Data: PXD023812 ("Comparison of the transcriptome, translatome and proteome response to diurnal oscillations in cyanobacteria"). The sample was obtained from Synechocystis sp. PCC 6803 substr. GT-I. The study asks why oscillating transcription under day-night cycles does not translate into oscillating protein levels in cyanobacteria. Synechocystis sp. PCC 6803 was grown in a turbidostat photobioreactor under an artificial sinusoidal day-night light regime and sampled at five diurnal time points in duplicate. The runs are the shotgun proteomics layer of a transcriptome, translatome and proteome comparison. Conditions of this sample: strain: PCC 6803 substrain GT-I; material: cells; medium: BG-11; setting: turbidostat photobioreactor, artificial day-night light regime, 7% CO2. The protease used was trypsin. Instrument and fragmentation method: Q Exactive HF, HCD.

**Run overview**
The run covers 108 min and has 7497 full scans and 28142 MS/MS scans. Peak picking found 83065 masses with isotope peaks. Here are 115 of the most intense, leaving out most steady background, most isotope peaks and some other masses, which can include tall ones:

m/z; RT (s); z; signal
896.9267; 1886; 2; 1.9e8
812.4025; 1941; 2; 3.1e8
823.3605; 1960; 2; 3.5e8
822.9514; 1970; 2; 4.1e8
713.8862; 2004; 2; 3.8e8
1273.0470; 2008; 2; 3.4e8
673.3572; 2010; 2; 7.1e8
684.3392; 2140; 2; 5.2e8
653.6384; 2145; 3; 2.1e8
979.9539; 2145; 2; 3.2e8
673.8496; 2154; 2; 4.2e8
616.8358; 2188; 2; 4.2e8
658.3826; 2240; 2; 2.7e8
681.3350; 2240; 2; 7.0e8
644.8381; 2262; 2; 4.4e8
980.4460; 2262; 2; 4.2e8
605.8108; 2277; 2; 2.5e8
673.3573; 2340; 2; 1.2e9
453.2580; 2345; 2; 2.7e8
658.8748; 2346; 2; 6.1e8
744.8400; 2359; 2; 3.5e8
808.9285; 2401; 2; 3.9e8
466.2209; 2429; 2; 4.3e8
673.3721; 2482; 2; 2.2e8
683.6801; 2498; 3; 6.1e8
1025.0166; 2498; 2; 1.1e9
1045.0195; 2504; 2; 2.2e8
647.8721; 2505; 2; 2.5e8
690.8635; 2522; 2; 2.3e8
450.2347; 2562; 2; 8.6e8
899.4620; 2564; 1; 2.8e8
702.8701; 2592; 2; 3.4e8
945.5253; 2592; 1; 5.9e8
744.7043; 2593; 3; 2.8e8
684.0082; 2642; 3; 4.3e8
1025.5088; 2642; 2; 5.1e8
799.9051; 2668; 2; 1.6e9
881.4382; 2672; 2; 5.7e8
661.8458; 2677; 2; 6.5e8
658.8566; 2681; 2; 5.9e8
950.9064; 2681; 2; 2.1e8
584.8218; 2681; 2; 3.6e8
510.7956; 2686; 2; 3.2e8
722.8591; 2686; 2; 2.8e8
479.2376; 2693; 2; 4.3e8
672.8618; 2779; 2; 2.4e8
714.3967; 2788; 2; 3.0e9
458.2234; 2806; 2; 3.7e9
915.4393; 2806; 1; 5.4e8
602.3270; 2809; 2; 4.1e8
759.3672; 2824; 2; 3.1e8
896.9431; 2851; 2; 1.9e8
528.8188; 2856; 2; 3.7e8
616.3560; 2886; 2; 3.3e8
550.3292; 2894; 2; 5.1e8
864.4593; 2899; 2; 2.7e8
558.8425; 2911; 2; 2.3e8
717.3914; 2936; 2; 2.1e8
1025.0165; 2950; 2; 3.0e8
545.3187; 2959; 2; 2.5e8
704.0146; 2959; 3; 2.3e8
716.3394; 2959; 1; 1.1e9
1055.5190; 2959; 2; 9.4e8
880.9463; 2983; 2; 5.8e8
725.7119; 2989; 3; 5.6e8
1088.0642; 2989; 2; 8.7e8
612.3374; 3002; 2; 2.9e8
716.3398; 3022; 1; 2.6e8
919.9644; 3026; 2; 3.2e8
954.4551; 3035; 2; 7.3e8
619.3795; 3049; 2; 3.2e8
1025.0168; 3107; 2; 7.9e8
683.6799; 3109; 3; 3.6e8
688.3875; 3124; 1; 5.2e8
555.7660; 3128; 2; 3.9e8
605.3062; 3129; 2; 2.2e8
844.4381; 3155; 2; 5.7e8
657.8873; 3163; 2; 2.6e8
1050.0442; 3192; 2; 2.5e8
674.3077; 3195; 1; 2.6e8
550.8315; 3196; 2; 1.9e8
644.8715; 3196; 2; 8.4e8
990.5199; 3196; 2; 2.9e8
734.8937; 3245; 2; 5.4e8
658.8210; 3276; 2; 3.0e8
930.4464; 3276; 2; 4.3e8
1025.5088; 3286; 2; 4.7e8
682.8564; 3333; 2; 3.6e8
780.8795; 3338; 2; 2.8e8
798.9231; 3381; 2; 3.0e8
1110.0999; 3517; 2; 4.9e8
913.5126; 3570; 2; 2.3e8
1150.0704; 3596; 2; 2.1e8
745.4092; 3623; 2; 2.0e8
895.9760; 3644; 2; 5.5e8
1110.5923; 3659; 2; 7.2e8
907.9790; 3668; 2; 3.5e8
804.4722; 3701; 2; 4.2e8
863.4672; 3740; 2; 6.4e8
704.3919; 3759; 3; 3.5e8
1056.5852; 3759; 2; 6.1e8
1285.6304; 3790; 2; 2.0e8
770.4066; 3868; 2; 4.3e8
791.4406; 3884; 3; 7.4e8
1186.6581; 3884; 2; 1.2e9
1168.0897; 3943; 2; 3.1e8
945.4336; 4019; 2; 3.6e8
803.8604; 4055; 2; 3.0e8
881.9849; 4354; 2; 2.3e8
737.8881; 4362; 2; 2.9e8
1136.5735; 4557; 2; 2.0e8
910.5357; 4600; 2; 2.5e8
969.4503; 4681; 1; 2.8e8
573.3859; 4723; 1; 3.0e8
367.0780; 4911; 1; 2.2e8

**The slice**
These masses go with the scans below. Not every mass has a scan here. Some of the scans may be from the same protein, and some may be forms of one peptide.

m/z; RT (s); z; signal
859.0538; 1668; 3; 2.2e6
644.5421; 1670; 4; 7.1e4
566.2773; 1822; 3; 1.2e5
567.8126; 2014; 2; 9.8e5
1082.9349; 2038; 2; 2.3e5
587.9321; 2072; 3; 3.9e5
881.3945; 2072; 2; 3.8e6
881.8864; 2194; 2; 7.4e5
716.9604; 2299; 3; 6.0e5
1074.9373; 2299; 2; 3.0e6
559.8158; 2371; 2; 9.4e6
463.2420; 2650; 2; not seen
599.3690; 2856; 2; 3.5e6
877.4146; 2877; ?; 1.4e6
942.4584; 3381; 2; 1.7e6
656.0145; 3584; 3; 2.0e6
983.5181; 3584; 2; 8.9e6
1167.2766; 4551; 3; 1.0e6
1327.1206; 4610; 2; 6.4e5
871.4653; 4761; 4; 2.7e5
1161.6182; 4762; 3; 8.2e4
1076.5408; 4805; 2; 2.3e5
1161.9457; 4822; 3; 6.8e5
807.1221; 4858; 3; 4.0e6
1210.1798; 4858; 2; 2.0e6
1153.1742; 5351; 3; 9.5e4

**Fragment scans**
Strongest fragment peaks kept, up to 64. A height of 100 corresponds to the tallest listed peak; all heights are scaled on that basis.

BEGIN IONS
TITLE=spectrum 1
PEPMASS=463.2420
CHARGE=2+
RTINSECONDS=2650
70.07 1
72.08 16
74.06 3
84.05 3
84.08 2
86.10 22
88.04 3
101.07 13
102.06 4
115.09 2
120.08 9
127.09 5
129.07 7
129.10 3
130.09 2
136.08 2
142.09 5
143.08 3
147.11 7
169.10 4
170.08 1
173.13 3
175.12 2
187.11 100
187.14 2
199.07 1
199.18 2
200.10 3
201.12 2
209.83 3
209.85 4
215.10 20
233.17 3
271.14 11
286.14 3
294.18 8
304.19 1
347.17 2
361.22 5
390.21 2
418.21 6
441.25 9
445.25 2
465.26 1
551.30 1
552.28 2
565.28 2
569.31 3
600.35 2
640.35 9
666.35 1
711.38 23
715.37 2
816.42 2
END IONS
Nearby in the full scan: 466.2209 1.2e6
Fragment ions: 147.11 (y1) | 294.18 (y2) | 441.25 (y3) | 569.31 (y4) | 640.35 (y5) | 711.38 (y6) | 215.10 (b2) | 286.14 (b3) | 129.10 (y1-18) | 130.09 (y1-17) | 551.30 (y4-18) | 552.28 (y4-17) | 88.04 (a1) | 187.11 (a2) | 115.09 (internal AA-28) | 143.08 (internal AA) | 200.10 (internal AQ) | 271.14 (internal AAQ) | 347.17 (internal AQF) | 418.21 (internal AAQF) | 72.08 (V immonium) | 84.05 (Q-17 immonium) | 84.08 (K-17 immonium) | 101.07 (Q immonium) | 120.08 (F immonium)
Rank 1: DVAAQFFK 99%

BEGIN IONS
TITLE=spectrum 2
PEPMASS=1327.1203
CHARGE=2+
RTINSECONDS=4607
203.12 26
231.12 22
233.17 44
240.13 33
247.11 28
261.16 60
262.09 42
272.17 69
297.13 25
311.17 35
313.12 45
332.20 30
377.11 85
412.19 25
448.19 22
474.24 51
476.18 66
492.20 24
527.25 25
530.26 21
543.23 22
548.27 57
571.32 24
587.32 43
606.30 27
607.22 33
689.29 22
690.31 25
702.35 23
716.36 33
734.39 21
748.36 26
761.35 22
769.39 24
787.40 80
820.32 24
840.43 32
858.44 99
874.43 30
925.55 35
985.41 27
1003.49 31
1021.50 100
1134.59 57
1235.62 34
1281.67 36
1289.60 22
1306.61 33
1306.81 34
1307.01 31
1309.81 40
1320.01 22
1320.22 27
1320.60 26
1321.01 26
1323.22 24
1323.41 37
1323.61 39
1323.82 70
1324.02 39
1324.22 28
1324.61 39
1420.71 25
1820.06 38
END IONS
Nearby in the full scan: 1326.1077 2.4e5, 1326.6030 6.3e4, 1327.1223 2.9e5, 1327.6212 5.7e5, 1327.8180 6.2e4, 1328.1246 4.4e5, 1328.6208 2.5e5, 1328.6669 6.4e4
Fragment ions: 313.12 (y2) | 412.19 (y3) | 543.23 (y4) | 985.41 (y9) | 261.16 (b2) | 332.20 (b3) | 548.27 (b5) | 716.36 (b7) | 787.40 (b8) | 858.44 (b9) | 1021.50 (b10) | 1134.59 (b11) | 1235.62 (b12) | 1420.71 (b14) | 530.26 (b5-18) | 769.39 (b8-18) | 840.43 (b9-18) | 1003.49 (b10-18) | 233.17 (a2) | 240.13 (internal PAA) | 311.17 (internal PAAA) | 474.24 (internal PAAAY) | 587.32 (internal PAAAYI)
Rank 1: FLATDPAAAYITGQTFNVDGGMVM(ox)F 95%

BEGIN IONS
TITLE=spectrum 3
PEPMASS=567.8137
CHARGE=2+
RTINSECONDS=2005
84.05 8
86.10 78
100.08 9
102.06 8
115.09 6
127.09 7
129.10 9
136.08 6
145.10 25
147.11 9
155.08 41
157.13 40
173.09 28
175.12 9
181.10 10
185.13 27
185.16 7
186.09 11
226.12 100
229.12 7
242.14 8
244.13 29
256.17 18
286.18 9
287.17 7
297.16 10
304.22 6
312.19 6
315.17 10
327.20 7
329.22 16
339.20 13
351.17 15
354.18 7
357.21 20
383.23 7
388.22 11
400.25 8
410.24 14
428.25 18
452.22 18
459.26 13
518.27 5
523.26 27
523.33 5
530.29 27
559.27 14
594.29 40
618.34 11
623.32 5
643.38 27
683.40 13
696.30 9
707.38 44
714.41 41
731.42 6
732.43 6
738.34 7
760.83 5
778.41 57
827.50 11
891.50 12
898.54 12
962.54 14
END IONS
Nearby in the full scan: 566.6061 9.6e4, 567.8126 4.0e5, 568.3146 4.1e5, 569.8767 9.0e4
Fragment ions: 147.11 (y1) | 351.17 (y3) | 452.22 (y4) | 523.26 (y5) | 594.29 (y6) | 707.38 (y7) | 778.41 (y8) | 891.50 (y9) | 962.54 (y10) | 173.09 (b2) | 244.13 (b3) | 357.21 (b4) | 428.25 (b5) | 129.10 (y1-18) | 287.17 (y3-64) | 388.22 (y4-64) | 459.26 (y5-64) | 530.29 (y6-64) | 643.38 (y7-64) | 714.41 (y8-64) | 827.50 (y9-64) | 898.54 (y10-64) | 155.08 (b2-18) | 226.12 (b3-18) | 339.20 (b4-18) | 410.24 (b5-18) | 523.33 (b6-18) | 145.10 (a2) | 329.22 (a4) | 400.25 (a5) | 157.13 (internal AL-28) | 185.13 (internal AL) | 256.17 (internal ALA) | 286.18 (internal TAL) | 327.20 (internal ALAA) | 86.10 (L/I immonium)
Rank 1: ATALALAATGM(ox)K 99%

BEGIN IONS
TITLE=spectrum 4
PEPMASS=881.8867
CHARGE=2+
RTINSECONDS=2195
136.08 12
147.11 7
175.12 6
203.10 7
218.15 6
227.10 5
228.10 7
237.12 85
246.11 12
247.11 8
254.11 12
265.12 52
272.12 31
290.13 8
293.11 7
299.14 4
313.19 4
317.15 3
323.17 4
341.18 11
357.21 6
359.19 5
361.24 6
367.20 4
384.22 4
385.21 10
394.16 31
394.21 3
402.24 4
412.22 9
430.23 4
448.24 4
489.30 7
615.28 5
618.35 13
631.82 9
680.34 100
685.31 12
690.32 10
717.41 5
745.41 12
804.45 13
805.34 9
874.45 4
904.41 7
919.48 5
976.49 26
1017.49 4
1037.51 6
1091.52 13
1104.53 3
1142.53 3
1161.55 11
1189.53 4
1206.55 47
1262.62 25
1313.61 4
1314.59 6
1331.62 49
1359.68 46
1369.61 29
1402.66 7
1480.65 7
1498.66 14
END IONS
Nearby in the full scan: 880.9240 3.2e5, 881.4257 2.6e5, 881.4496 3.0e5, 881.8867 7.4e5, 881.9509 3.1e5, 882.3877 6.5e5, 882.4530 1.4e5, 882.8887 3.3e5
Fragment ions: 147.11 (y1) | 361.24 (y3) | 489.30 (y4) | 618.35 (y5) | 717.41 (y6) | 804.45 (y7) | 919.48 (y8) | 976.49 (y9) | 1091.52 (y10) | 1206.55 (y11) | 1369.61 (y12) | 685.31 (y12^2) | 1498.66 (y13) | 265.12 (b2) | 394.16 (b3) | 394.21 (y7-17^2) | 1189.53 (y11-17) | 1480.65 (y13-18) | 247.11 (b2-18) | 237.12 (a2) | 293.11 (internal YE) | 136.08 (Y immonium)
Rank 1: TYEYN(deam)DGDSVEQTLK 99%

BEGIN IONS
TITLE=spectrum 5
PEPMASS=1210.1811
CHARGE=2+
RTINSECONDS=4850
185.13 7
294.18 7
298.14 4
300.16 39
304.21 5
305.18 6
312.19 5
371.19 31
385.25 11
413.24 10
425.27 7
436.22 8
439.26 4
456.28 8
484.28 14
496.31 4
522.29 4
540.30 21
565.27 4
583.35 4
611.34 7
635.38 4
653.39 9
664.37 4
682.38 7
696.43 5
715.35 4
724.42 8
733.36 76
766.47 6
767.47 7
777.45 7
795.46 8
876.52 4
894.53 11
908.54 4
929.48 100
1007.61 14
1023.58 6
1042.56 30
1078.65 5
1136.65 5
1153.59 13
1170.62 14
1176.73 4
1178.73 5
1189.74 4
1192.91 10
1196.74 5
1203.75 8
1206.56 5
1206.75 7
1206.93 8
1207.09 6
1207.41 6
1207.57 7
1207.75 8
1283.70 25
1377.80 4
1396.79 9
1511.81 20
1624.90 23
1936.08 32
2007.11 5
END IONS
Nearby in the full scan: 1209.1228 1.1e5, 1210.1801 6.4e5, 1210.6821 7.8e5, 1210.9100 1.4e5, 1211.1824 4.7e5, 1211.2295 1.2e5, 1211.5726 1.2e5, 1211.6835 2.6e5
Fragment ions: 305.18 (y3) | 436.22 (y4) | 565.27 (y5) | 733.36 (y7) | 929.48 (y9) | 1042.56 (y10) | 1170.62 (y11) | 1283.70 (y12) | 1396.79 (y13) | 1511.81 (y14) | 1624.90 (y15) | 1936.08 (y18) | 2007.11 (y19) | 185.13 (b2) | 300.16 (b3) | 413.24 (b4) | 484.28 (b5) | 682.38 (b7) | 795.46 (b8) | 908.54 (b9) | 1023.58 (b10) | 1136.65 (b11) | 1377.80 (b13) | 715.35 (y7-18) | 1153.59 (y11-17) | 664.37 (b7-18) | 777.45 (b8-18) | 385.25 (a4) | 456.28 (a5) | 767.47 (a8) | 294.18 (internal PVP) | 298.14 (internal PAE) | 312.19 (internal PTI) | 371.19 (internal ADIA) | 425.27 (internal PTIL) | 540.30 (internal PTILD) | 653.39 (internal PTILDI)
Rank 1: LADIAPTILDILQLPVPAEMTGK 99%

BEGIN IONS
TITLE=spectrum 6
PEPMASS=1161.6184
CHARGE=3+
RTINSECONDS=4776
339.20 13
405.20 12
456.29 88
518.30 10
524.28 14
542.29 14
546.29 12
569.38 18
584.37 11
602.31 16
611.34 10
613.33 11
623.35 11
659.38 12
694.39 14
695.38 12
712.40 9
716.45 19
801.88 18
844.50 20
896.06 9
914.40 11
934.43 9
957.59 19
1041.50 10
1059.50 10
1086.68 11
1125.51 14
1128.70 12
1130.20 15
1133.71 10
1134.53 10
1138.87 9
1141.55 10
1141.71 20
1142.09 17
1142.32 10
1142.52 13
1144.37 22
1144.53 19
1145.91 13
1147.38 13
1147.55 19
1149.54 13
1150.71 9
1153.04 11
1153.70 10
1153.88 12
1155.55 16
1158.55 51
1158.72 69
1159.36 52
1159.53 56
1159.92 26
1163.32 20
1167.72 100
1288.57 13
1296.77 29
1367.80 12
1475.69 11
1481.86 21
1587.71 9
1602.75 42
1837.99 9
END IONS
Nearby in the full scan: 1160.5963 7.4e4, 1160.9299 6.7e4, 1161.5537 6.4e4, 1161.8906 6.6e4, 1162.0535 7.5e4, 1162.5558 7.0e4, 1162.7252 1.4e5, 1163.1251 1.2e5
Fragment ions: 456.29 (y4) | 569.38 (y5) | 716.45 (y6) | 844.50 (y7) | 957.59 (y8) | 1167.72 (y10) | 584.37 (y10^2) | 1296.77 (y11) | 1367.80 (y12) | 1481.86 (y13) | 542.29 (b6) | 712.40 (b8) | 1150.71 (y10-17) | 339.20 (b4-18) | 524.28 (b6-18) | 623.35 (b7-18) | 694.39 (b8-18) | 695.38 (b8-17)
Rank 1: GVTVNAVAPGFIATDMTENLNAEPILQFIPLAR 90%

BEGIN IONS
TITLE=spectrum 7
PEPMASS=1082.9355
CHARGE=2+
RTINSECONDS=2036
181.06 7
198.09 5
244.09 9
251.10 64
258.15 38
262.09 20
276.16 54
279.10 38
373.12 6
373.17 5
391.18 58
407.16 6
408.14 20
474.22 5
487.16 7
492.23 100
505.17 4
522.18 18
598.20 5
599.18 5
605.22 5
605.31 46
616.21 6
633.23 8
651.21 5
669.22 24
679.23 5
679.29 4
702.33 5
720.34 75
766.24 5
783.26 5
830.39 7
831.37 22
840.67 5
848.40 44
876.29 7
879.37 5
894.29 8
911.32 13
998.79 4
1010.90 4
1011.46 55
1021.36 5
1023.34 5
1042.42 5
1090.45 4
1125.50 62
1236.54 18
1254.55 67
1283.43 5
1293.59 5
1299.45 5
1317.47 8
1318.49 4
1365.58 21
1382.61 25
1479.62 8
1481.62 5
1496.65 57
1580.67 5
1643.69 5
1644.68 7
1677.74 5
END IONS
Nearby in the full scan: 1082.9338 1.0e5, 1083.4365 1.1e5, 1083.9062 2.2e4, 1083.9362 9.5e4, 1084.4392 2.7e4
Fragment ions: 276.16 (y2) | 391.18 (y3) | 492.23 (y4) | 605.31 (y5) | 720.34 (y6) | 848.40 (y7) | 1011.46 (y8) | 1125.50 (y9) | 1254.55 (y10) | 1382.61 (y11) | 1496.65 (y12) | 1643.69 (y13) | 879.37 (y14^2) | 279.10 (b2) | 408.14 (b3) | 522.18 (b4) | 669.22 (b5) | 783.26 (b6) | 911.32 (b7) | 1317.47 (b10) | 258.15 (y2-18) | 373.17 (y3-18) | 474.22 (y4-18) | 702.33 (y6-18) | 830.39 (y7-18) | 831.37 (y7-17) | 1236.54 (y10-18) | 1365.58 (y11-17) | 1479.62 (y12-17) | 605.22 (b5-64) | 651.21 (b5-18) | 766.24 (b6-17) | 894.29 (b7-17) | 1023.34 (b8-17) | 1299.45 (b10-18) | 251.10 (a2) | 244.09 (internal EN) | 262.09 (internal NM(ox)) | 407.16 (internal YEN)
Rank 1: DYENM(ox)NQENYQDLTDEK 99%

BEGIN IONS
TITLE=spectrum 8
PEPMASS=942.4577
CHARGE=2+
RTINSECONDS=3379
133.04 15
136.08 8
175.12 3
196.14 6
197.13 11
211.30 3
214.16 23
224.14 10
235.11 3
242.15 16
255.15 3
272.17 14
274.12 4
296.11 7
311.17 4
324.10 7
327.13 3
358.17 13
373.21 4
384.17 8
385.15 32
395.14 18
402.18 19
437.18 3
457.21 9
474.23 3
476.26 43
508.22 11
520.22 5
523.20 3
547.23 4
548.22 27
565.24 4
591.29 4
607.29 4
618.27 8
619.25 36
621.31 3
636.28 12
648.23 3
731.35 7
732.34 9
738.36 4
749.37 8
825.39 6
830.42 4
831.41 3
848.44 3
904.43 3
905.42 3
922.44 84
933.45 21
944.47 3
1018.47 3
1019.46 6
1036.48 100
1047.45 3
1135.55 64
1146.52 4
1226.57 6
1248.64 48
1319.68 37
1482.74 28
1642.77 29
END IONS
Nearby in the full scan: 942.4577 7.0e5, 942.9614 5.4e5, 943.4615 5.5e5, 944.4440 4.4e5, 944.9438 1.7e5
Fragment ions: 175.12 (y1) | 272.17 (y2) | 476.26 (y4) | 591.29 (y5) | 738.36 (y6) | 825.39 (y7) | 922.44 (y8) | 1036.48 (y9) | 1135.55 (y10) | 1248.64 (y11) | 1319.68 (y12) | 1482.74 (y13) | 1642.77 (y14) | 242.15 (b2) | 402.18 (b3) | 565.24 (b4) | 636.28 (b5) | 749.37 (b6) | 848.44 (b7) | 255.15 (y2-17) | 904.43 (y8-18) | 905.42 (y8-17) | 1018.47 (y9-18) | 1019.46 (y9-17) | 224.14 (b2-18) | 384.17 (b3-18) | 385.15 (b3-17) | 547.23 (b4-18) | 548.22 (b4-17) | 618.27 (b5-18) | 619.25 (b5-17) | 731.35 (b6-18) | 732.34 (b6-17) | 830.42 (b7-18) | 831.41 (b7-17) | 944.47 (b8-18) | 214.16 (a2) | 933.45 (prec-18^2) | 235.11 (internal YA) | 274.12 (internal LC(cam)) | 296.11 (internal C(cam)Y-28) | 311.17 (internal VNP) | 324.10 (internal C(cam)Y) | 395.14 (internal C(cam)YA) | 437.18 (internal LC(cam)Y) | 508.22 (internal LC(cam)YA) | 133.04 (C(cam) immonium) | 136.08 (Y immonium)
Rank 1: QLC(cam)YALVNPSFDGFPR 99%

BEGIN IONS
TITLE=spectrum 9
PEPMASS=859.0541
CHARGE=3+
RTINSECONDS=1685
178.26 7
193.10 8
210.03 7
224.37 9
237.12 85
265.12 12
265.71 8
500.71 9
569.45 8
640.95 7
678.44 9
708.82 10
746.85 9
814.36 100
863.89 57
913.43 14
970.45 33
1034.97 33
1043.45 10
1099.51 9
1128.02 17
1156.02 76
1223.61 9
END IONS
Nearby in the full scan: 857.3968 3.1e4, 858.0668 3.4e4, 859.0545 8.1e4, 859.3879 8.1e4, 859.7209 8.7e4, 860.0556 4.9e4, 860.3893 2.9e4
Fragment ions: 1043.45 (y8) | 814.36 (y13^2) | 863.89 (y14^2) | 913.43 (y15^2) | 970.45 (y16^2) | 1034.97 (y17^2) | 1156.02 (y20^2) | 265.12 (b2) | 237.12 (a2)
Rank 1: TYGGQENVVPDRTDTYTTNQC(cam)R 90%

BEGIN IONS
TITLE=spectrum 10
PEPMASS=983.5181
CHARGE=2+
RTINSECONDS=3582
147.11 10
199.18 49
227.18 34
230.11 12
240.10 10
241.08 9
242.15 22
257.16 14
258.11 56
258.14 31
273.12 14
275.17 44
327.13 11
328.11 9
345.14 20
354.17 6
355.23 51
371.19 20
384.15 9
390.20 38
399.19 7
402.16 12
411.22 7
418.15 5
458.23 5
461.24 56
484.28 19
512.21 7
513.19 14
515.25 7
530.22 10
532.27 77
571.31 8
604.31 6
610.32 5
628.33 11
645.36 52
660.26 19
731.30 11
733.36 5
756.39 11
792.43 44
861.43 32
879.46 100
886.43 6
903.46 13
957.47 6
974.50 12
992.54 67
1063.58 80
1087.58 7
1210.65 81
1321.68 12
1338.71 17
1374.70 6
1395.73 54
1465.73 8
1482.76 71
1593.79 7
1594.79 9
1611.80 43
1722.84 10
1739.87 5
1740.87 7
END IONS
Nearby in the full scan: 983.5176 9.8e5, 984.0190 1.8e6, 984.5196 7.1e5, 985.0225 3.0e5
Fragment ions: 147.11 (y1) | 275.17 (y2) | 390.20 (y3) | 461.24 (y4) | 532.27 (y5) | 645.36 (y6) | 792.43 (y7) | 879.46 (y8) | 992.54 (y9) | 1063.58 (y10) | 1210.65 (y11) | 1338.71 (y12) | 1395.73 (y13) | 1482.76 (y14) | 1611.80 (y15) | 1739.87 (y16) | 227.18 (b2) | 355.23 (b3) | 484.28 (b4) | 571.31 (b5) | 628.33 (b6) | 756.39 (b7) | 903.46 (b8) | 974.50 (b9) | 1087.58 (b10) | 1321.68 (b12) | 257.16 (y2-18) | 258.14 (y2-17) | 515.25 (y5-17) | 1465.73 (y14-17) | 1593.79 (y15-18) | 1722.84 (y16-17) | 861.43 (y16-18^2) | 610.32 (b6-18) | 886.43 (b8-17) | 957.47 (b9-17) | 199.18 (a2) | 230.11 (internal QE-28) | 240.10 (internal QE-18) | 242.15 (internal LQ) | 258.11 (internal QE) | 273.12 (internal SGQ) | 327.13 (internal QES-18) | 345.14 (internal QES) | 371.19 (internal LQE) | 402.16 (internal QESG) | 458.23 (internal LQES) | 1594.79 (y15-18 M+1) | 1740.87 (y16 M+1)
Rank 1: LLQESGQFALSFLAADQK 99%

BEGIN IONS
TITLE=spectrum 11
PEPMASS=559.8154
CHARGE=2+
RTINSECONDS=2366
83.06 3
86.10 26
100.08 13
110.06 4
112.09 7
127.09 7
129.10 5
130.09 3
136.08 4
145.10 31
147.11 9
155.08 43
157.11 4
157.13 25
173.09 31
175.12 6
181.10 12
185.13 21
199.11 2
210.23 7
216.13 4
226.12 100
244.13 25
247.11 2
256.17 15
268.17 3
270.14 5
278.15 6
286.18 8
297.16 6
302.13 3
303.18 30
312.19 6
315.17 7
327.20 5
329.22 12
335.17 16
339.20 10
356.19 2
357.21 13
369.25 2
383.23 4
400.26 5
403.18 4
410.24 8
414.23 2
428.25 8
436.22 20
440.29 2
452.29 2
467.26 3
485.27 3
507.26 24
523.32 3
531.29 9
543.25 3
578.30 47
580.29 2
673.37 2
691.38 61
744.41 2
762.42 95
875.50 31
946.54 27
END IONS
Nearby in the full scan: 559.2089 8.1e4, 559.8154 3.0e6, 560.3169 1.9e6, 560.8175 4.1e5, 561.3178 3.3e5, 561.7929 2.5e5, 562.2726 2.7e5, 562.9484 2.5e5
Relative to scan 3, the neutral mass is about 16.00 Da lighter. Shared peaks include that scan's b2, b3, b4, b5 and y1. Shifted by that mass: that scan's y3 to 335.17, y4 to 436.22, y5 to 507.26, y6 to 578.30, y7 to 691.38.
Fragment ions: 147.11 (y1) | 278.15 (y2) | 335.17 (y3) | 436.22 (y4) | 507.26 (y5) | 578.30 (y6) | 691.38 (y7) | 762.42 (y8) | 875.50 (y9) | 946.54 (y10) | 173.09 (b2) | 244.13 (b3) | 357.21 (b4) | 428.25 (b5) | 129.10 (y1-18) | 130.09 (y1-17) | 673.37 (y7-18) | 744.41 (y8-18) | 155.08 (b2-18) | 226.12 (b3-18) | 339.20 (b4-18) | 410.24 (b5-18) | 523.32 (b6-18) | 145.10 (a2) | 216.13 (a3) | 329.22 (a4) | 400.26 (a5) | 157.13 (internal AL-28) | 185.13 (internal AL) | 256.17 (internal ALA) | 268.17 (internal TAL-18) | 286.18 (internal TAL) | 327.20 (internal ALAA) | 369.25 (internal ALAL) | 86.10 (L/I immonium)
Rank 1: ATALALAATGMK 99%

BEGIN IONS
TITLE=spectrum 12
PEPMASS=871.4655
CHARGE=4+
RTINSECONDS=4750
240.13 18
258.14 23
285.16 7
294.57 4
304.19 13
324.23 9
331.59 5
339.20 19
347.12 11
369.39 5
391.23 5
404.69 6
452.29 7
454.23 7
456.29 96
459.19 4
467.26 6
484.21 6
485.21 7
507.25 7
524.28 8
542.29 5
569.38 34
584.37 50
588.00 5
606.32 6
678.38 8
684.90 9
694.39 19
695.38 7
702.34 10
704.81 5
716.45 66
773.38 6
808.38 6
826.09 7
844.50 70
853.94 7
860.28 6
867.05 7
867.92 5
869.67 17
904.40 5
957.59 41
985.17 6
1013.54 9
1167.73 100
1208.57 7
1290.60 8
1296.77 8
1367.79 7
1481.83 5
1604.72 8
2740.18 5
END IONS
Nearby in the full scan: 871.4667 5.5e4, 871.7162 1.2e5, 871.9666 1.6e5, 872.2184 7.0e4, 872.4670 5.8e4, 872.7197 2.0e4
The same neutral mass as scan 6, in a different charge state and at about the same time. Shared peaks include that scan's y5, y6, y7, y8, y10, y10^2, y11 and y12.
Fragment ions: 456.29 (y4) | 569.38 (y5) | 716.45 (y6) | 844.50 (y7) | 957.59 (y8) | 1167.73 (y10) | 584.37 (y10^2) | 1296.77 (y11) | 1367.79 (y12) | 258.14 (b3) | 542.29 (b6) | 1013.54 (b11) | 240.13 (b3-18) | 339.20 (b4-18) | 454.23 (b5-17) | 524.28 (b6-18) | 694.39 (b8-18) | 695.38 (b8-17) | 285.16 (internal VNA) | 324.23 (internal PIL) | 452.29 (internal PILQ)
Rank 1: GVTVNAVAPGFIATDMTENLNAEPILQFIPLAR 90%

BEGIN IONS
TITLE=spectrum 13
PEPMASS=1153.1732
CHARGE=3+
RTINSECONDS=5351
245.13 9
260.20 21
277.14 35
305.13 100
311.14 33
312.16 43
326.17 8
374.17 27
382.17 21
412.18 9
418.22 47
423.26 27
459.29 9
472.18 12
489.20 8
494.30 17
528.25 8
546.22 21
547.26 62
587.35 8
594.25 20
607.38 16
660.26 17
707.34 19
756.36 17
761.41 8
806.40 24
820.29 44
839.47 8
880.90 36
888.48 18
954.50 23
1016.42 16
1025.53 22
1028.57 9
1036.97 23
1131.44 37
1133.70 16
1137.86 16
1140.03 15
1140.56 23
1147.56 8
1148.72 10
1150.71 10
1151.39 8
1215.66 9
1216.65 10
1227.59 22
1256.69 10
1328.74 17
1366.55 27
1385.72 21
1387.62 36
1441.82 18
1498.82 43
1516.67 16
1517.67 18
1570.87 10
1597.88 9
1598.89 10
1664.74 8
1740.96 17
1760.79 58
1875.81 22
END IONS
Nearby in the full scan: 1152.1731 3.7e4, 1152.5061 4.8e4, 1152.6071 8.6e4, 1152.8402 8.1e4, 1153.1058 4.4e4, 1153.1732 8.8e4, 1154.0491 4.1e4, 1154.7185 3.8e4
Fragment ions: no ion series assigned
Rank 1: no reliable match

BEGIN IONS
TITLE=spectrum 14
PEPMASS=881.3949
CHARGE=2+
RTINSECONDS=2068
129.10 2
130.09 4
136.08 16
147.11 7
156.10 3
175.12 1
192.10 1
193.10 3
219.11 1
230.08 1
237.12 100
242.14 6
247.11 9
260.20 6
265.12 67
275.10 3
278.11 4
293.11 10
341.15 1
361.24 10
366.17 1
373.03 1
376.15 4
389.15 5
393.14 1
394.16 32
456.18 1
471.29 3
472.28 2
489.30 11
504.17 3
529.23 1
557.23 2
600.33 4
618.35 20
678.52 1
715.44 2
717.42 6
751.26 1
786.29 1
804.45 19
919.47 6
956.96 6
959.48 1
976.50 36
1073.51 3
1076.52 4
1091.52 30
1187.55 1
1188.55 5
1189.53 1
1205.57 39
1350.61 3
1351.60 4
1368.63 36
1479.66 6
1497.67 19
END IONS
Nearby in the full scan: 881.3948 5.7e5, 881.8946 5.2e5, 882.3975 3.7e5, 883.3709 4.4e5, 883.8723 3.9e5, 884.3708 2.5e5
Compared with scan 4, this peptide measures about 0.98 Da lighter. Shared peaks include that scan's y3, y4, y5, y6, y7, y8, y9 and y10. Moved by the same mass: scan 4's y11 to 1205.57, y12 to 1368.63, y13 to 1497.67.
Fragment ions: 147.11 (y1) | 260.20 (y2) | 361.24 (y3) | 489.30 (y4) | 618.35 (y5) | 717.42 (y6) | 804.45 (y7) | 919.47 (y8) | 976.50 (y9) | 1091.52 (y10) | 1205.57 (y11) | 1368.63 (y12) | 1497.67 (y13) | 265.12 (b2) | 394.16 (b3) | 557.23 (b4) | 786.29 (b6) | 129.10 (y1-18) | 130.09 (y1-17) | 471.29 (y4-18) | 472.28 (y4-17) | 600.33 (y5-18) | 1073.51 (y10-18) | 1187.55 (y11-18) | 1188.55 (y11-17) | 1350.61 (y12-18) | 1351.60 (y12-17) | 1479.66 (y13-18) | 247.11 (b2-18) | 376.15 (b3-18) | 237.12 (a2) | 366.17 (a3) | 529.23 (a4) | 230.08 (internal ND) | 275.10 (internal YE-18) | 278.11 (internal YN) | 293.11 (internal YE) | 393.14 (internal YND) | 456.18 (internal YEY) | 136.08 (Y immonium)
Rank 1: TYEYNDGDSVEQTLK 99%

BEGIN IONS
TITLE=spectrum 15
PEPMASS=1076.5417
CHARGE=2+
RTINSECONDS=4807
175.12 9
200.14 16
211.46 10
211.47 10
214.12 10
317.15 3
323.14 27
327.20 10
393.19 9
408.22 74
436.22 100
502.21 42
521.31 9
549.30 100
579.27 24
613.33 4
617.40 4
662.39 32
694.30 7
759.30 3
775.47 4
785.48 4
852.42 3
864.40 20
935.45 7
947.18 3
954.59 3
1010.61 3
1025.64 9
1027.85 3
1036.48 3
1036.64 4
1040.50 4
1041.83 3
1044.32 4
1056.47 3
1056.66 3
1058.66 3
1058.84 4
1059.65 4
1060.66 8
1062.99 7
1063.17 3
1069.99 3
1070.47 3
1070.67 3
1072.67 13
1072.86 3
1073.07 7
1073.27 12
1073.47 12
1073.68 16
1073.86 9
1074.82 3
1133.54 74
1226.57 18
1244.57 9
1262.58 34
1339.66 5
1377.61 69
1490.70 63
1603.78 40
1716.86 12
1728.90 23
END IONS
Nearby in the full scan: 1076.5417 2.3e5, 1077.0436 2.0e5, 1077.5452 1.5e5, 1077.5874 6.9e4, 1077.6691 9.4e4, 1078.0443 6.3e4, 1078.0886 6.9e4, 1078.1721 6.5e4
Fragment ions: 175.12 (y1) | 393.19 (y3) | 579.27 (y4) | 694.30 (y5) | 864.40 (y7) | 935.45 (y8) | 1133.54 (y10) | 1262.58 (y11) | 1377.61 (y12) | 1490.70 (y13) | 1603.78 (y14) | 1716.86 (y15) | 323.14 (b3) | 436.22 (b4) | 549.30 (b5) | 662.39 (b6) | 775.47 (b7) | 1244.57 (y11-18) | 408.22 (a4) | 521.31 (a5)
Rank 1: (pyro)-QPNILLLDEPTAGLDWSMR 99%

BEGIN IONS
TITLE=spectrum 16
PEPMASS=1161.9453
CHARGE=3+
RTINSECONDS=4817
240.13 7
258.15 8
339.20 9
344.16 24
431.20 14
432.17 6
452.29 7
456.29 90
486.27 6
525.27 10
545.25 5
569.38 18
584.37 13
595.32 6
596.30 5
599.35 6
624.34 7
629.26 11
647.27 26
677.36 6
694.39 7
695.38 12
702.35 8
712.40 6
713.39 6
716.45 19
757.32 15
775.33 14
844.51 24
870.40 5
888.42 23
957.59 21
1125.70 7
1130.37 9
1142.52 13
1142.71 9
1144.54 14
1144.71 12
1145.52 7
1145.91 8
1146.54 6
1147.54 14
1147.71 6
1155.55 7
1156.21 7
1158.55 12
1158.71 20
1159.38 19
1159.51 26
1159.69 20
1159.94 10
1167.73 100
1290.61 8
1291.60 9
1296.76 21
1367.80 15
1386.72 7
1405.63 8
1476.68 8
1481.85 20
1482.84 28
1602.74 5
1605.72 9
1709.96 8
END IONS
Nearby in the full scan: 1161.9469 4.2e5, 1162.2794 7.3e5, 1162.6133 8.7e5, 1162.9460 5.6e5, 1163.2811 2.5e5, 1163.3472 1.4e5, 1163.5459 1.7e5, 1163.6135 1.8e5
Against scan 6, this peptide measures about 0.98 Da heavier. Recurring here: scan 6's y6, y7, y8, y10, y10^2, y11, y12 and y13.
Fragment ions: 456.29 (y4) | 569.38 (y5) | 716.45 (y6) | 844.51 (y7) | 957.59 (y8) | 1167.73 (y10) | 584.37 (y10^2) | 1296.76 (y11) | 1367.80 (y12) | 1481.85 (y13) | 1709.96 (y15) | 1386.72 (y25^2) | 258.15 (b3) | 712.40 (b8) | 240.13 (b3-18) | 339.20 (b4-18) | 525.27 (b6-17) | 624.34 (b7-17) | 694.39 (b8-18) | 695.38 (b8-17) | 452.29 (internal PILQ) | 486.27 (internal QFIP) | 599.35 (internal PILQF)
Rank 1: GVTVNAVAPGFIATDMTEN(deam)LNAEPILQFIPLAR 55%; or GVTVNAVAPGFIATDMTENLN(deam)AEPILQFIPLAR 30%
Positional isomers that this scan does not fully resolve.

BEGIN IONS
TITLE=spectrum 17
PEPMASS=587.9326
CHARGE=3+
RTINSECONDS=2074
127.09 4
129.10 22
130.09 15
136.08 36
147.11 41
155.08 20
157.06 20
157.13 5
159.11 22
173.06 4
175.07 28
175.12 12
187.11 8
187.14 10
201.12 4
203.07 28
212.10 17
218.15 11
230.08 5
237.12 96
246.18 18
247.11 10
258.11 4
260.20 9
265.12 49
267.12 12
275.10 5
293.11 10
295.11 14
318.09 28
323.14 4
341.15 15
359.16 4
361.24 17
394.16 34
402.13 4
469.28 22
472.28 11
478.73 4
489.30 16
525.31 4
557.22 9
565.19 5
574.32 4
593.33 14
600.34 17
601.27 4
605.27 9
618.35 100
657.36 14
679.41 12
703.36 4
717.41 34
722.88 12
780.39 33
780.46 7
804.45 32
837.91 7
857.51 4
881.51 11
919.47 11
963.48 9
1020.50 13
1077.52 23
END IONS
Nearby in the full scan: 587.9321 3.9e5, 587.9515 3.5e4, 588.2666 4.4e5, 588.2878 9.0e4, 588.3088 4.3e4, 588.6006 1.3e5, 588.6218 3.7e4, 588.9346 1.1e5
Same neutral mass as scan 14, in a different charge state and at about the same time. Recurring here: scan 14's y1, y2, y3, y4, y5, y6, y7 and y8.
Fragment ions: 147.11 (y1) | 260.20 (y2) | 361.24 (y3) | 489.30 (y4) | 618.35 (y5) | 717.41 (y6) | 804.45 (y7) | 919.47 (y8) | 265.12 (b2) | 394.16 (b3) | 557.22 (b4) | 129.10 (y1-18) | 130.09 (y1-17) | 472.28 (y4-17) | 600.34 (y5-18) | 247.11 (b2-18) | 237.12 (a2) | 159.11 (internal SV-28) | 173.06 (internal DG) | 175.07 (internal DS-28) | 187.11 (internal SV) | 203.07 (internal DS) | 230.08 (internal ND) | 258.11 (internal EQ) | 275.10 (internal YE-18) | 293.11 (internal YE) | 341.15 (internal EQT-18) | 359.16 (internal EQT) | 402.13 (internal NDGD) | 136.08 (Y immonium)
Rank 1: TYEYNDGDSVEQTLK 99%

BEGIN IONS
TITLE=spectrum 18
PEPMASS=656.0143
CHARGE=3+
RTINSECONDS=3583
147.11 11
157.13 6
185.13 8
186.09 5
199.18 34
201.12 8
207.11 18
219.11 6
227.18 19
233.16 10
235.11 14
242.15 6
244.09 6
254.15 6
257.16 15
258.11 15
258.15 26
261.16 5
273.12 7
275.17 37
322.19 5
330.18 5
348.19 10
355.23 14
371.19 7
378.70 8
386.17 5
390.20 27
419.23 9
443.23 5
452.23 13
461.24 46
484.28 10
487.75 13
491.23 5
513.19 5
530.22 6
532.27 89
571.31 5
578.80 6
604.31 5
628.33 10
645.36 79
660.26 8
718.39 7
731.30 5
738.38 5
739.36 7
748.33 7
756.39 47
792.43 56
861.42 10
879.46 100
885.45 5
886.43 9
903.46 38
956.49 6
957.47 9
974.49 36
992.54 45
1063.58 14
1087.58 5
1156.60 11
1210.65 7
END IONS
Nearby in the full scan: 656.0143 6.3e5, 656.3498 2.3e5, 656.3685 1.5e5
Same neutral mass as scan 10, at another charge and at about the same time. Recurring here: scan 10's y4, y5, y6, y7, y8, y9, y10 and y11.
Fragment ions: 147.11 (y1) | 275.17 (y2) | 390.20 (y3) | 461.24 (y4) | 532.27 (y5) | 645.36 (y6) | 792.43 (y7) | 879.46 (y8) | 992.54 (y9) | 1063.58 (y10) | 1210.65 (y11) | 227.18 (b2) | 355.23 (b3) | 484.28 (b4) | 571.31 (b5) | 628.33 (b6) | 756.39 (b7) | 903.46 (b8) | 974.49 (b9) | 1087.58 (b10) | 257.16 (y2-18) | 258.15 (y2-17) | 443.23 (y4-18) | 861.42 (y16-18^2) | 738.38 (b7-18) | 739.36 (b7-17) | 885.45 (b8-18) | 886.43 (b8-17) | 956.49 (b9-18) | 957.47 (b9-17) | 1156.60 (b11-18) | 199.18 (a2) | 157.13 (internal AL-28) | 185.13 (internal AL) | 186.09 (internal GQ) | 201.12 (internal LS) | 207.11 (internal SF-28) | 219.11 (internal FA) | 233.16 (internal FL-28) | 235.11 (internal SF) | 242.15 (internal LQ) | 244.09 (internal DQ) | 258.11 (internal QE) | 261.16 (internal FL) | 273.12 (internal SGQ) | 330.18 (internal LSF-18) | 348.19 (internal LSF) | 371.19 (internal LQE) | 386.17 (internal AADQ) | 419.23 (internal FALS)
Rank 1: LLQESGQFALSFLAADQK 99%

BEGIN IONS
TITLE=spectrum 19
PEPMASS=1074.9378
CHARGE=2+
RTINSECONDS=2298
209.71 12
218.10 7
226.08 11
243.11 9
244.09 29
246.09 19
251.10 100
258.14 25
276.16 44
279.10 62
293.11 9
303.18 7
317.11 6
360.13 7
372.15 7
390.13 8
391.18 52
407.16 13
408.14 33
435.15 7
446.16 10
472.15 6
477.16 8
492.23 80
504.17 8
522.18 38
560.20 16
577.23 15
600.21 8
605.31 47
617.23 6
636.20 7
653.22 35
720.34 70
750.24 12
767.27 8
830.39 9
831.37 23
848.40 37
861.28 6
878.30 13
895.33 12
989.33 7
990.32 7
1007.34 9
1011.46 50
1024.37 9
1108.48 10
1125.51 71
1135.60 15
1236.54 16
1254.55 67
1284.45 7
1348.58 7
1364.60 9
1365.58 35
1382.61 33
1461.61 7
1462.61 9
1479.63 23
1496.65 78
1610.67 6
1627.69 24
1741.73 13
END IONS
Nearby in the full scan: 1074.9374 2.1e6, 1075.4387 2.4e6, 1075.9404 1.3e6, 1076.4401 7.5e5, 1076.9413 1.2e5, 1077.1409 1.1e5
Against scan 7, the neutral mass is about 16.00 Da lighter. The peaks in common include scan 7's y5, y6, y7, y8, y9, y10, y11 and y12. Shifted by that mass: scan 7's b5 to 653.22, b6 to 767.27, b7 to 895.33, y13 to 1627.69.
Fragment ions: 276.16 (y2) | 391.18 (y3) | 492.23 (y4) | 605.31 (y5) | 720.34 (y6) | 848.40 (y7) | 1011.46 (y8) | 1125.51 (y9) | 1254.55 (y10) | 1382.61 (y11) | 1496.65 (y12) | 1627.69 (y13) | 1741.73 (y14) | 279.10 (b2) | 408.14 (b3) | 522.18 (b4) | 653.22 (b5) | 767.27 (b6) | 895.33 (b7) | 1024.37 (b8) | 258.14 (y2-18) | 830.39 (y7-18) | 831.37 (y7-17) | 1108.48 (y9-17) | 1236.54 (y10-18) | 1364.60 (y11-18) | 1365.58 (y11-17) | 1479.63 (y12-17) | 1610.67 (y13-17) | 390.13 (b3-18) | 504.17 (b4-18) | 636.20 (b5-17) | 750.24 (b6-17) | 878.30 (b7-17) | 1007.34 (b8-17) | 1284.45 (b10-17) | 251.10 (a2) | 218.10 (internal NM-28) | 226.08 (internal EN-18) | 243.11 (internal NQ) | 244.09 (internal EN) | 246.09 (internal NM) | 293.11 (internal YE) | 360.13 (internal NMN) | 372.15 (internal NQE) | 407.16 (internal YEN)
Rank 1: DYENMNQENYQDLTDEK 99%

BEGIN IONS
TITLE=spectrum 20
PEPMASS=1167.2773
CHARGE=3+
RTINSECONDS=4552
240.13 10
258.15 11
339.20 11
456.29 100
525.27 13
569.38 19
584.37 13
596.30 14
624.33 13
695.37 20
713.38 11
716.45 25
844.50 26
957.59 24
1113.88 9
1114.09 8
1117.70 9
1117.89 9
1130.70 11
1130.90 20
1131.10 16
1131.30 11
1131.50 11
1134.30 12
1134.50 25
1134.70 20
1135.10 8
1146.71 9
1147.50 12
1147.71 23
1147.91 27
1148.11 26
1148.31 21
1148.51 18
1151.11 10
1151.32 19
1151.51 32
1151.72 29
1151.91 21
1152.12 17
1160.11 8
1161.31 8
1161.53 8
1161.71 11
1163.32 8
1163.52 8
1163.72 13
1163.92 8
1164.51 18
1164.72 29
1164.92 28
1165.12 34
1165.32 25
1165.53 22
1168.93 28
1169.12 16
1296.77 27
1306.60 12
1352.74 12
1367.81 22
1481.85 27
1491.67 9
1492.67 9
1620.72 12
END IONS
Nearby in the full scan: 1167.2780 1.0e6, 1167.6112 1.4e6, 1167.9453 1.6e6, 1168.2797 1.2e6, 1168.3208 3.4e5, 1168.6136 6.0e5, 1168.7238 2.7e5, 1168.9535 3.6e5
Relative to scan 6, this peptide measures about 16.98 Da heavier. Recurring here: that scan's y5, y6, y7, y8, y10^2, y11, y12 and y13.
Fragment ions: 456.29 (y4) | 569.38 (y5) | 716.45 (y6) | 844.50 (y7) | 957.59 (y8) | 584.37 (y10^2) | 1296.77 (y11) | 1367.81 (y12) | 1481.85 (y13) | 258.15 (b3) | 713.38 (b8) | 240.13 (b3-18) | 339.20 (b4-18) | 525.27 (b6-18) | 624.33 (b7-18) | 695.37 (b8-18)
Rank 1: GVTVN(deam)AVAPGFIATDM(ox)TENLNAEPILQFIPLAR 80%

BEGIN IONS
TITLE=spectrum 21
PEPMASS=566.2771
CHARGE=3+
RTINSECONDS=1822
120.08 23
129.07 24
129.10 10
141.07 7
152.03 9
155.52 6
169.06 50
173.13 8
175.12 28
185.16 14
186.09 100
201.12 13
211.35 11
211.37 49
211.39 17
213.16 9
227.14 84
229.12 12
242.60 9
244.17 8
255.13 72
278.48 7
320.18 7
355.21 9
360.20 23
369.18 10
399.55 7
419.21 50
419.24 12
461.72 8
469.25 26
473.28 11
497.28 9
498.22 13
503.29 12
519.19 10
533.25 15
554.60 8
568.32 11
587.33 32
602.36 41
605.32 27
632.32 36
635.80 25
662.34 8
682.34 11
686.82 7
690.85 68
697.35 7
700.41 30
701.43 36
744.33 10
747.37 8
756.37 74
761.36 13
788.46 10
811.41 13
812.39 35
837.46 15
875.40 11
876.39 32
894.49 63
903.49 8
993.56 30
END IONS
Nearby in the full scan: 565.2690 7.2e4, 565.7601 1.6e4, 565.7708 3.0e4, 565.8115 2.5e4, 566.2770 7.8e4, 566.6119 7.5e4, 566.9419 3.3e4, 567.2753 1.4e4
Fragment ions: 175.12 (y1) | 360.20 (y4) | 473.28 (y5) | 587.33 (y6) | 700.41 (y7) | 837.46 (y8) | 419.24 (y8^2) | 894.49 (y9) | 993.56 (y10) | 497.28 (y10^2) | 605.32 (y12^2) | 662.34 (y13^2) | 690.85 (y14^2) | 756.37 (y15^2) | 186.09 (b2) | 682.34 (y14-17^2) | 747.37 (y15-18^2) | 169.06 (b2-17) | 129.07 (internal GA)
Rank 1: GQMGNSEVGHLNLGAGR 99%
Probably mixed in: LDNSVVTQVR/2 at m/z 565.81, with 229.12 (b2) | 503.29 (y4) | 602.36 (y5) | 701.43 (y6) | 788.46 (y7)

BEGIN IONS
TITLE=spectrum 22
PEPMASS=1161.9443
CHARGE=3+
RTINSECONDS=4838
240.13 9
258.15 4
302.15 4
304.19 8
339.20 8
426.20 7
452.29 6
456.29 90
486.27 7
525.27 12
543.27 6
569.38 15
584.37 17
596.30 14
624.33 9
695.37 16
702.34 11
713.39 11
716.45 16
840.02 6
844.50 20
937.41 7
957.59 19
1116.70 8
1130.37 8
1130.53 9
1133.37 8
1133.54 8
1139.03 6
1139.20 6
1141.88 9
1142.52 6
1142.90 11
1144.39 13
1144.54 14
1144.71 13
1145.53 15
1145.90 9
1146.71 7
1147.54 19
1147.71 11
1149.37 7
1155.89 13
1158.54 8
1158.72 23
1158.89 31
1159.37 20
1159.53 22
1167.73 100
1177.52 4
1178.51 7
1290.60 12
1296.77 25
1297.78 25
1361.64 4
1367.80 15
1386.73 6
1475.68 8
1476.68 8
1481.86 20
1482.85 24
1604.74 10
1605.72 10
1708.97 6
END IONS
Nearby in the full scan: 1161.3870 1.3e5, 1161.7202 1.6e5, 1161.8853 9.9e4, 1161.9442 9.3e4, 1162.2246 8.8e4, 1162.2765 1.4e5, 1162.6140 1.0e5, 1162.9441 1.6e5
Against scan 6, this peptide measures about 0.98 Da heavier. The peaks in common include that scan's y6, y7, y8, y10, y10^2, y11, y12 and y13. Moved by the same mass: scan 6's b6 to 543.27, b8 to 713.39.
Fragment ions: 456.29 (y4) | 569.38 (y5) | 716.45 (y6) | 844.50 (y7) | 957.59 (y8) | 1167.73 (y10) | 584.37 (y10^2) | 1296.77 (y11) | 1367.80 (y12) | 1481.86 (y13) | 1708.97 (y15) | 258.15 (b3) | 543.27 (b6) | 713.39 (b8) | 240.13 (b3-18) | 339.20 (b4-18) | 525.27 (b6-18) | 624.33 (b7-18) | 695.37 (b8-18) | 302.15 (internal PGF) | 452.29 (internal PILQ) | 486.27 (internal QFIP) | 1297.78 (y11 M+1) | 1482.85 (y13 M+1)
Rank 1: GVTVN(deam)AVAPGFIATDMTENLNAEPILQFIPLAR 90%

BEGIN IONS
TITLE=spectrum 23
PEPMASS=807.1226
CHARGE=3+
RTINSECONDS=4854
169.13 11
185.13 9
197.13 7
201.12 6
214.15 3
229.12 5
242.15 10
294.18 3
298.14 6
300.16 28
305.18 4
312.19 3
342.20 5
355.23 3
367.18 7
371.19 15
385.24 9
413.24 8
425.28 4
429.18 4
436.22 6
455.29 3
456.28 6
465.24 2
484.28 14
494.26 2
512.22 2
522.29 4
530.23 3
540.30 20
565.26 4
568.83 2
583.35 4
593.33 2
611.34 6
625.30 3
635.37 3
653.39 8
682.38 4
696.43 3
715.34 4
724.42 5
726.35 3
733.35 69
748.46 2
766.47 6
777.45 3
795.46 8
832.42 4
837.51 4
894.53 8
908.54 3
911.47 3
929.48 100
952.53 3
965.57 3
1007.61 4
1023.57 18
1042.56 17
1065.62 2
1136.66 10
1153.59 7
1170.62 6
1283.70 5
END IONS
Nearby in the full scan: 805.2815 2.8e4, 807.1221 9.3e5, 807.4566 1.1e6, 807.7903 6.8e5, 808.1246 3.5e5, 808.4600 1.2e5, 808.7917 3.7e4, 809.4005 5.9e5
Same neutral mass as scan 5, in a different charge state and at about the same time. Shared peaks include that scan's y3, y4, y5, y7, y9, y10, y11 and y12.
Fragment ions: 305.18 (y3) | 436.22 (y4) | 565.26 (y5) | 733.35 (y7) | 367.18 (y7^2) | 832.42 (y8) | 929.48 (y9) | 465.24 (y9^2) | 1042.56 (y10) | 1170.62 (y11) | 1283.70 (y12) | 185.13 (b2) | 300.16 (b3) | 413.24 (b4) | 484.28 (b5) | 682.38 (b7) | 795.46 (b8) | 908.54 (b9) | 1023.57 (b10) | 1136.66 (b11) | 715.34 (y7-18) | 911.47 (y9-18) | 1153.59 (y11-17) | 777.45 (b8-18) | 385.24 (a4) | 456.28 (a5) | 169.13 (internal PV-28) | 197.13 (internal PV) | 201.12 (internal DI-28) | 214.15 (internal LQ-28) | 229.12 (internal DI) | 242.15 (internal LQ) | 294.18 (internal PVP) | 298.14 (internal PAE) | 312.19 (internal PTI) | 342.20 (internal ILD) | 355.23 (internal ILQ) | 371.19 (internal ADIA) | 425.28 (internal PTIL) | 429.18 (internal PAEM) | 455.29 (internal ILDI) | 494.26 (internal PVPAE) | 530.23 (internal PAEMT) | 540.30 (internal PTILD) | 625.30 (internal PVPAEM) | 653.39 (internal PTILDI)
Rank 1: LADIAPTILDILQLPVPAEMTGK 99%

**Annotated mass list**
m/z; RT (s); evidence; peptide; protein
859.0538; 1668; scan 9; TYGGQENVVPDRTDTYTTNQC(cam)R; Sll0630 protein (P74563)
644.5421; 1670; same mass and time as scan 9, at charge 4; TYGGQENVVPDRTDTYTTNQC(cam)R; Sll0630 protein (P74563)
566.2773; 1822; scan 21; GQMGNSEVGHLNLGAGR; gpmI
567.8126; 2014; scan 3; ATALALAATGM(ox)K; fabG
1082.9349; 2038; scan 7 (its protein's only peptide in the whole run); DYENM(ox)NQENYQDLTDEK; Slr0582 protein (Q55409) (rests on one peptide)
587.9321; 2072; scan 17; TYEYNDGDSVEQTLK; Sll0630 protein (P74563)
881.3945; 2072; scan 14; TYEYNDGDSVEQTLK; Sll0630 protein (P74563)
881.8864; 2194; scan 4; TYEYN(deam)DGDSVEQTLK; Sll0630 protein (P74563)
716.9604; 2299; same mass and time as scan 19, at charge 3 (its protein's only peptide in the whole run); DYENMNQENYQDLTDEK; Slr0582 protein (Q55409) (rests on one peptide)
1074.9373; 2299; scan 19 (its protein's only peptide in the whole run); DYENMNQENYQDLTDEK; Slr0582 protein (Q55409) (rests on one peptide)
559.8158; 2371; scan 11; ATALALAATGMK; fabG
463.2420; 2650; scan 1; DVAAQFFK; Slr0001 protein (Q55660)
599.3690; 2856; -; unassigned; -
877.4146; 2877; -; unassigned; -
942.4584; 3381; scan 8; QLC(cam)YALVNPSFDGFPR; gpmI
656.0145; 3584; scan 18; LLQESGQFALSFLAADQK; Slr0001 protein (Q55660)
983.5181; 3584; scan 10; LLQESGQFALSFLAADQK; Slr0001 protein (Q55660)
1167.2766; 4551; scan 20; GVTVN(deam)AVAPGFIATDM(ox)TENLNAEPILQFIPLAR (uncertain); fabG, if the peptide is right
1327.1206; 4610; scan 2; FLATDPAAAYITGQTFNVDGGMVM(ox)F; fabG
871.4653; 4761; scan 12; GVTVNAVAPGFIATDMTENLNAEPILQFIPLAR; fabG
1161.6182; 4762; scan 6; GVTVNAVAPGFIATDMTENLNAEPILQFIPLAR; fabG
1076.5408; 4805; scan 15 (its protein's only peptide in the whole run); (pyro)-QPNILLLDEPTAGLDWSMR; ABC transporter (Q55649) (rests on one peptide)
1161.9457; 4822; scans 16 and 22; GVTVN(deam)AVAPGFIATDMTENLNAEPILQFIPLAR; fabG
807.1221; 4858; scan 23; LADIAPTILDILQLPVPAEMTGK; gpmI
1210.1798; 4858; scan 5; LADIAPTILDILQLPVPAEMTGK; gpmI
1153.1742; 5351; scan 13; unassigned; -

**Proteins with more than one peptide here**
- Scans 1, 10 and 18: 2 peptides of Slr0001 protein (slr0001, Q55660). These scans cover residues 60-85 of its 160 residues.
- Scans 2, 3, 6, 11, 12, 16 and 22: 3 peptides of 3-oxoacyl-[acyl-carrier-protein] reductase (fabG, P73574). These scans cover residues 21-32, 178-210 and 223-247 of its 247 residues. Scan 20 may belong here too.
- Scans 4, 9, 14 and 17: 2 peptides of Sll0630 protein (sll0630, P74563). These scans cover residues 90-126 of its 145 residues.
- Scans 5, 8, 21 and 23: 3 peptides of 2,3-bisphosphoglycerate-independent phosphoglycerate mutase (gpmI, P74507). These scans cover residues 60-76, 264-279 and 489-511 of its 532 residues.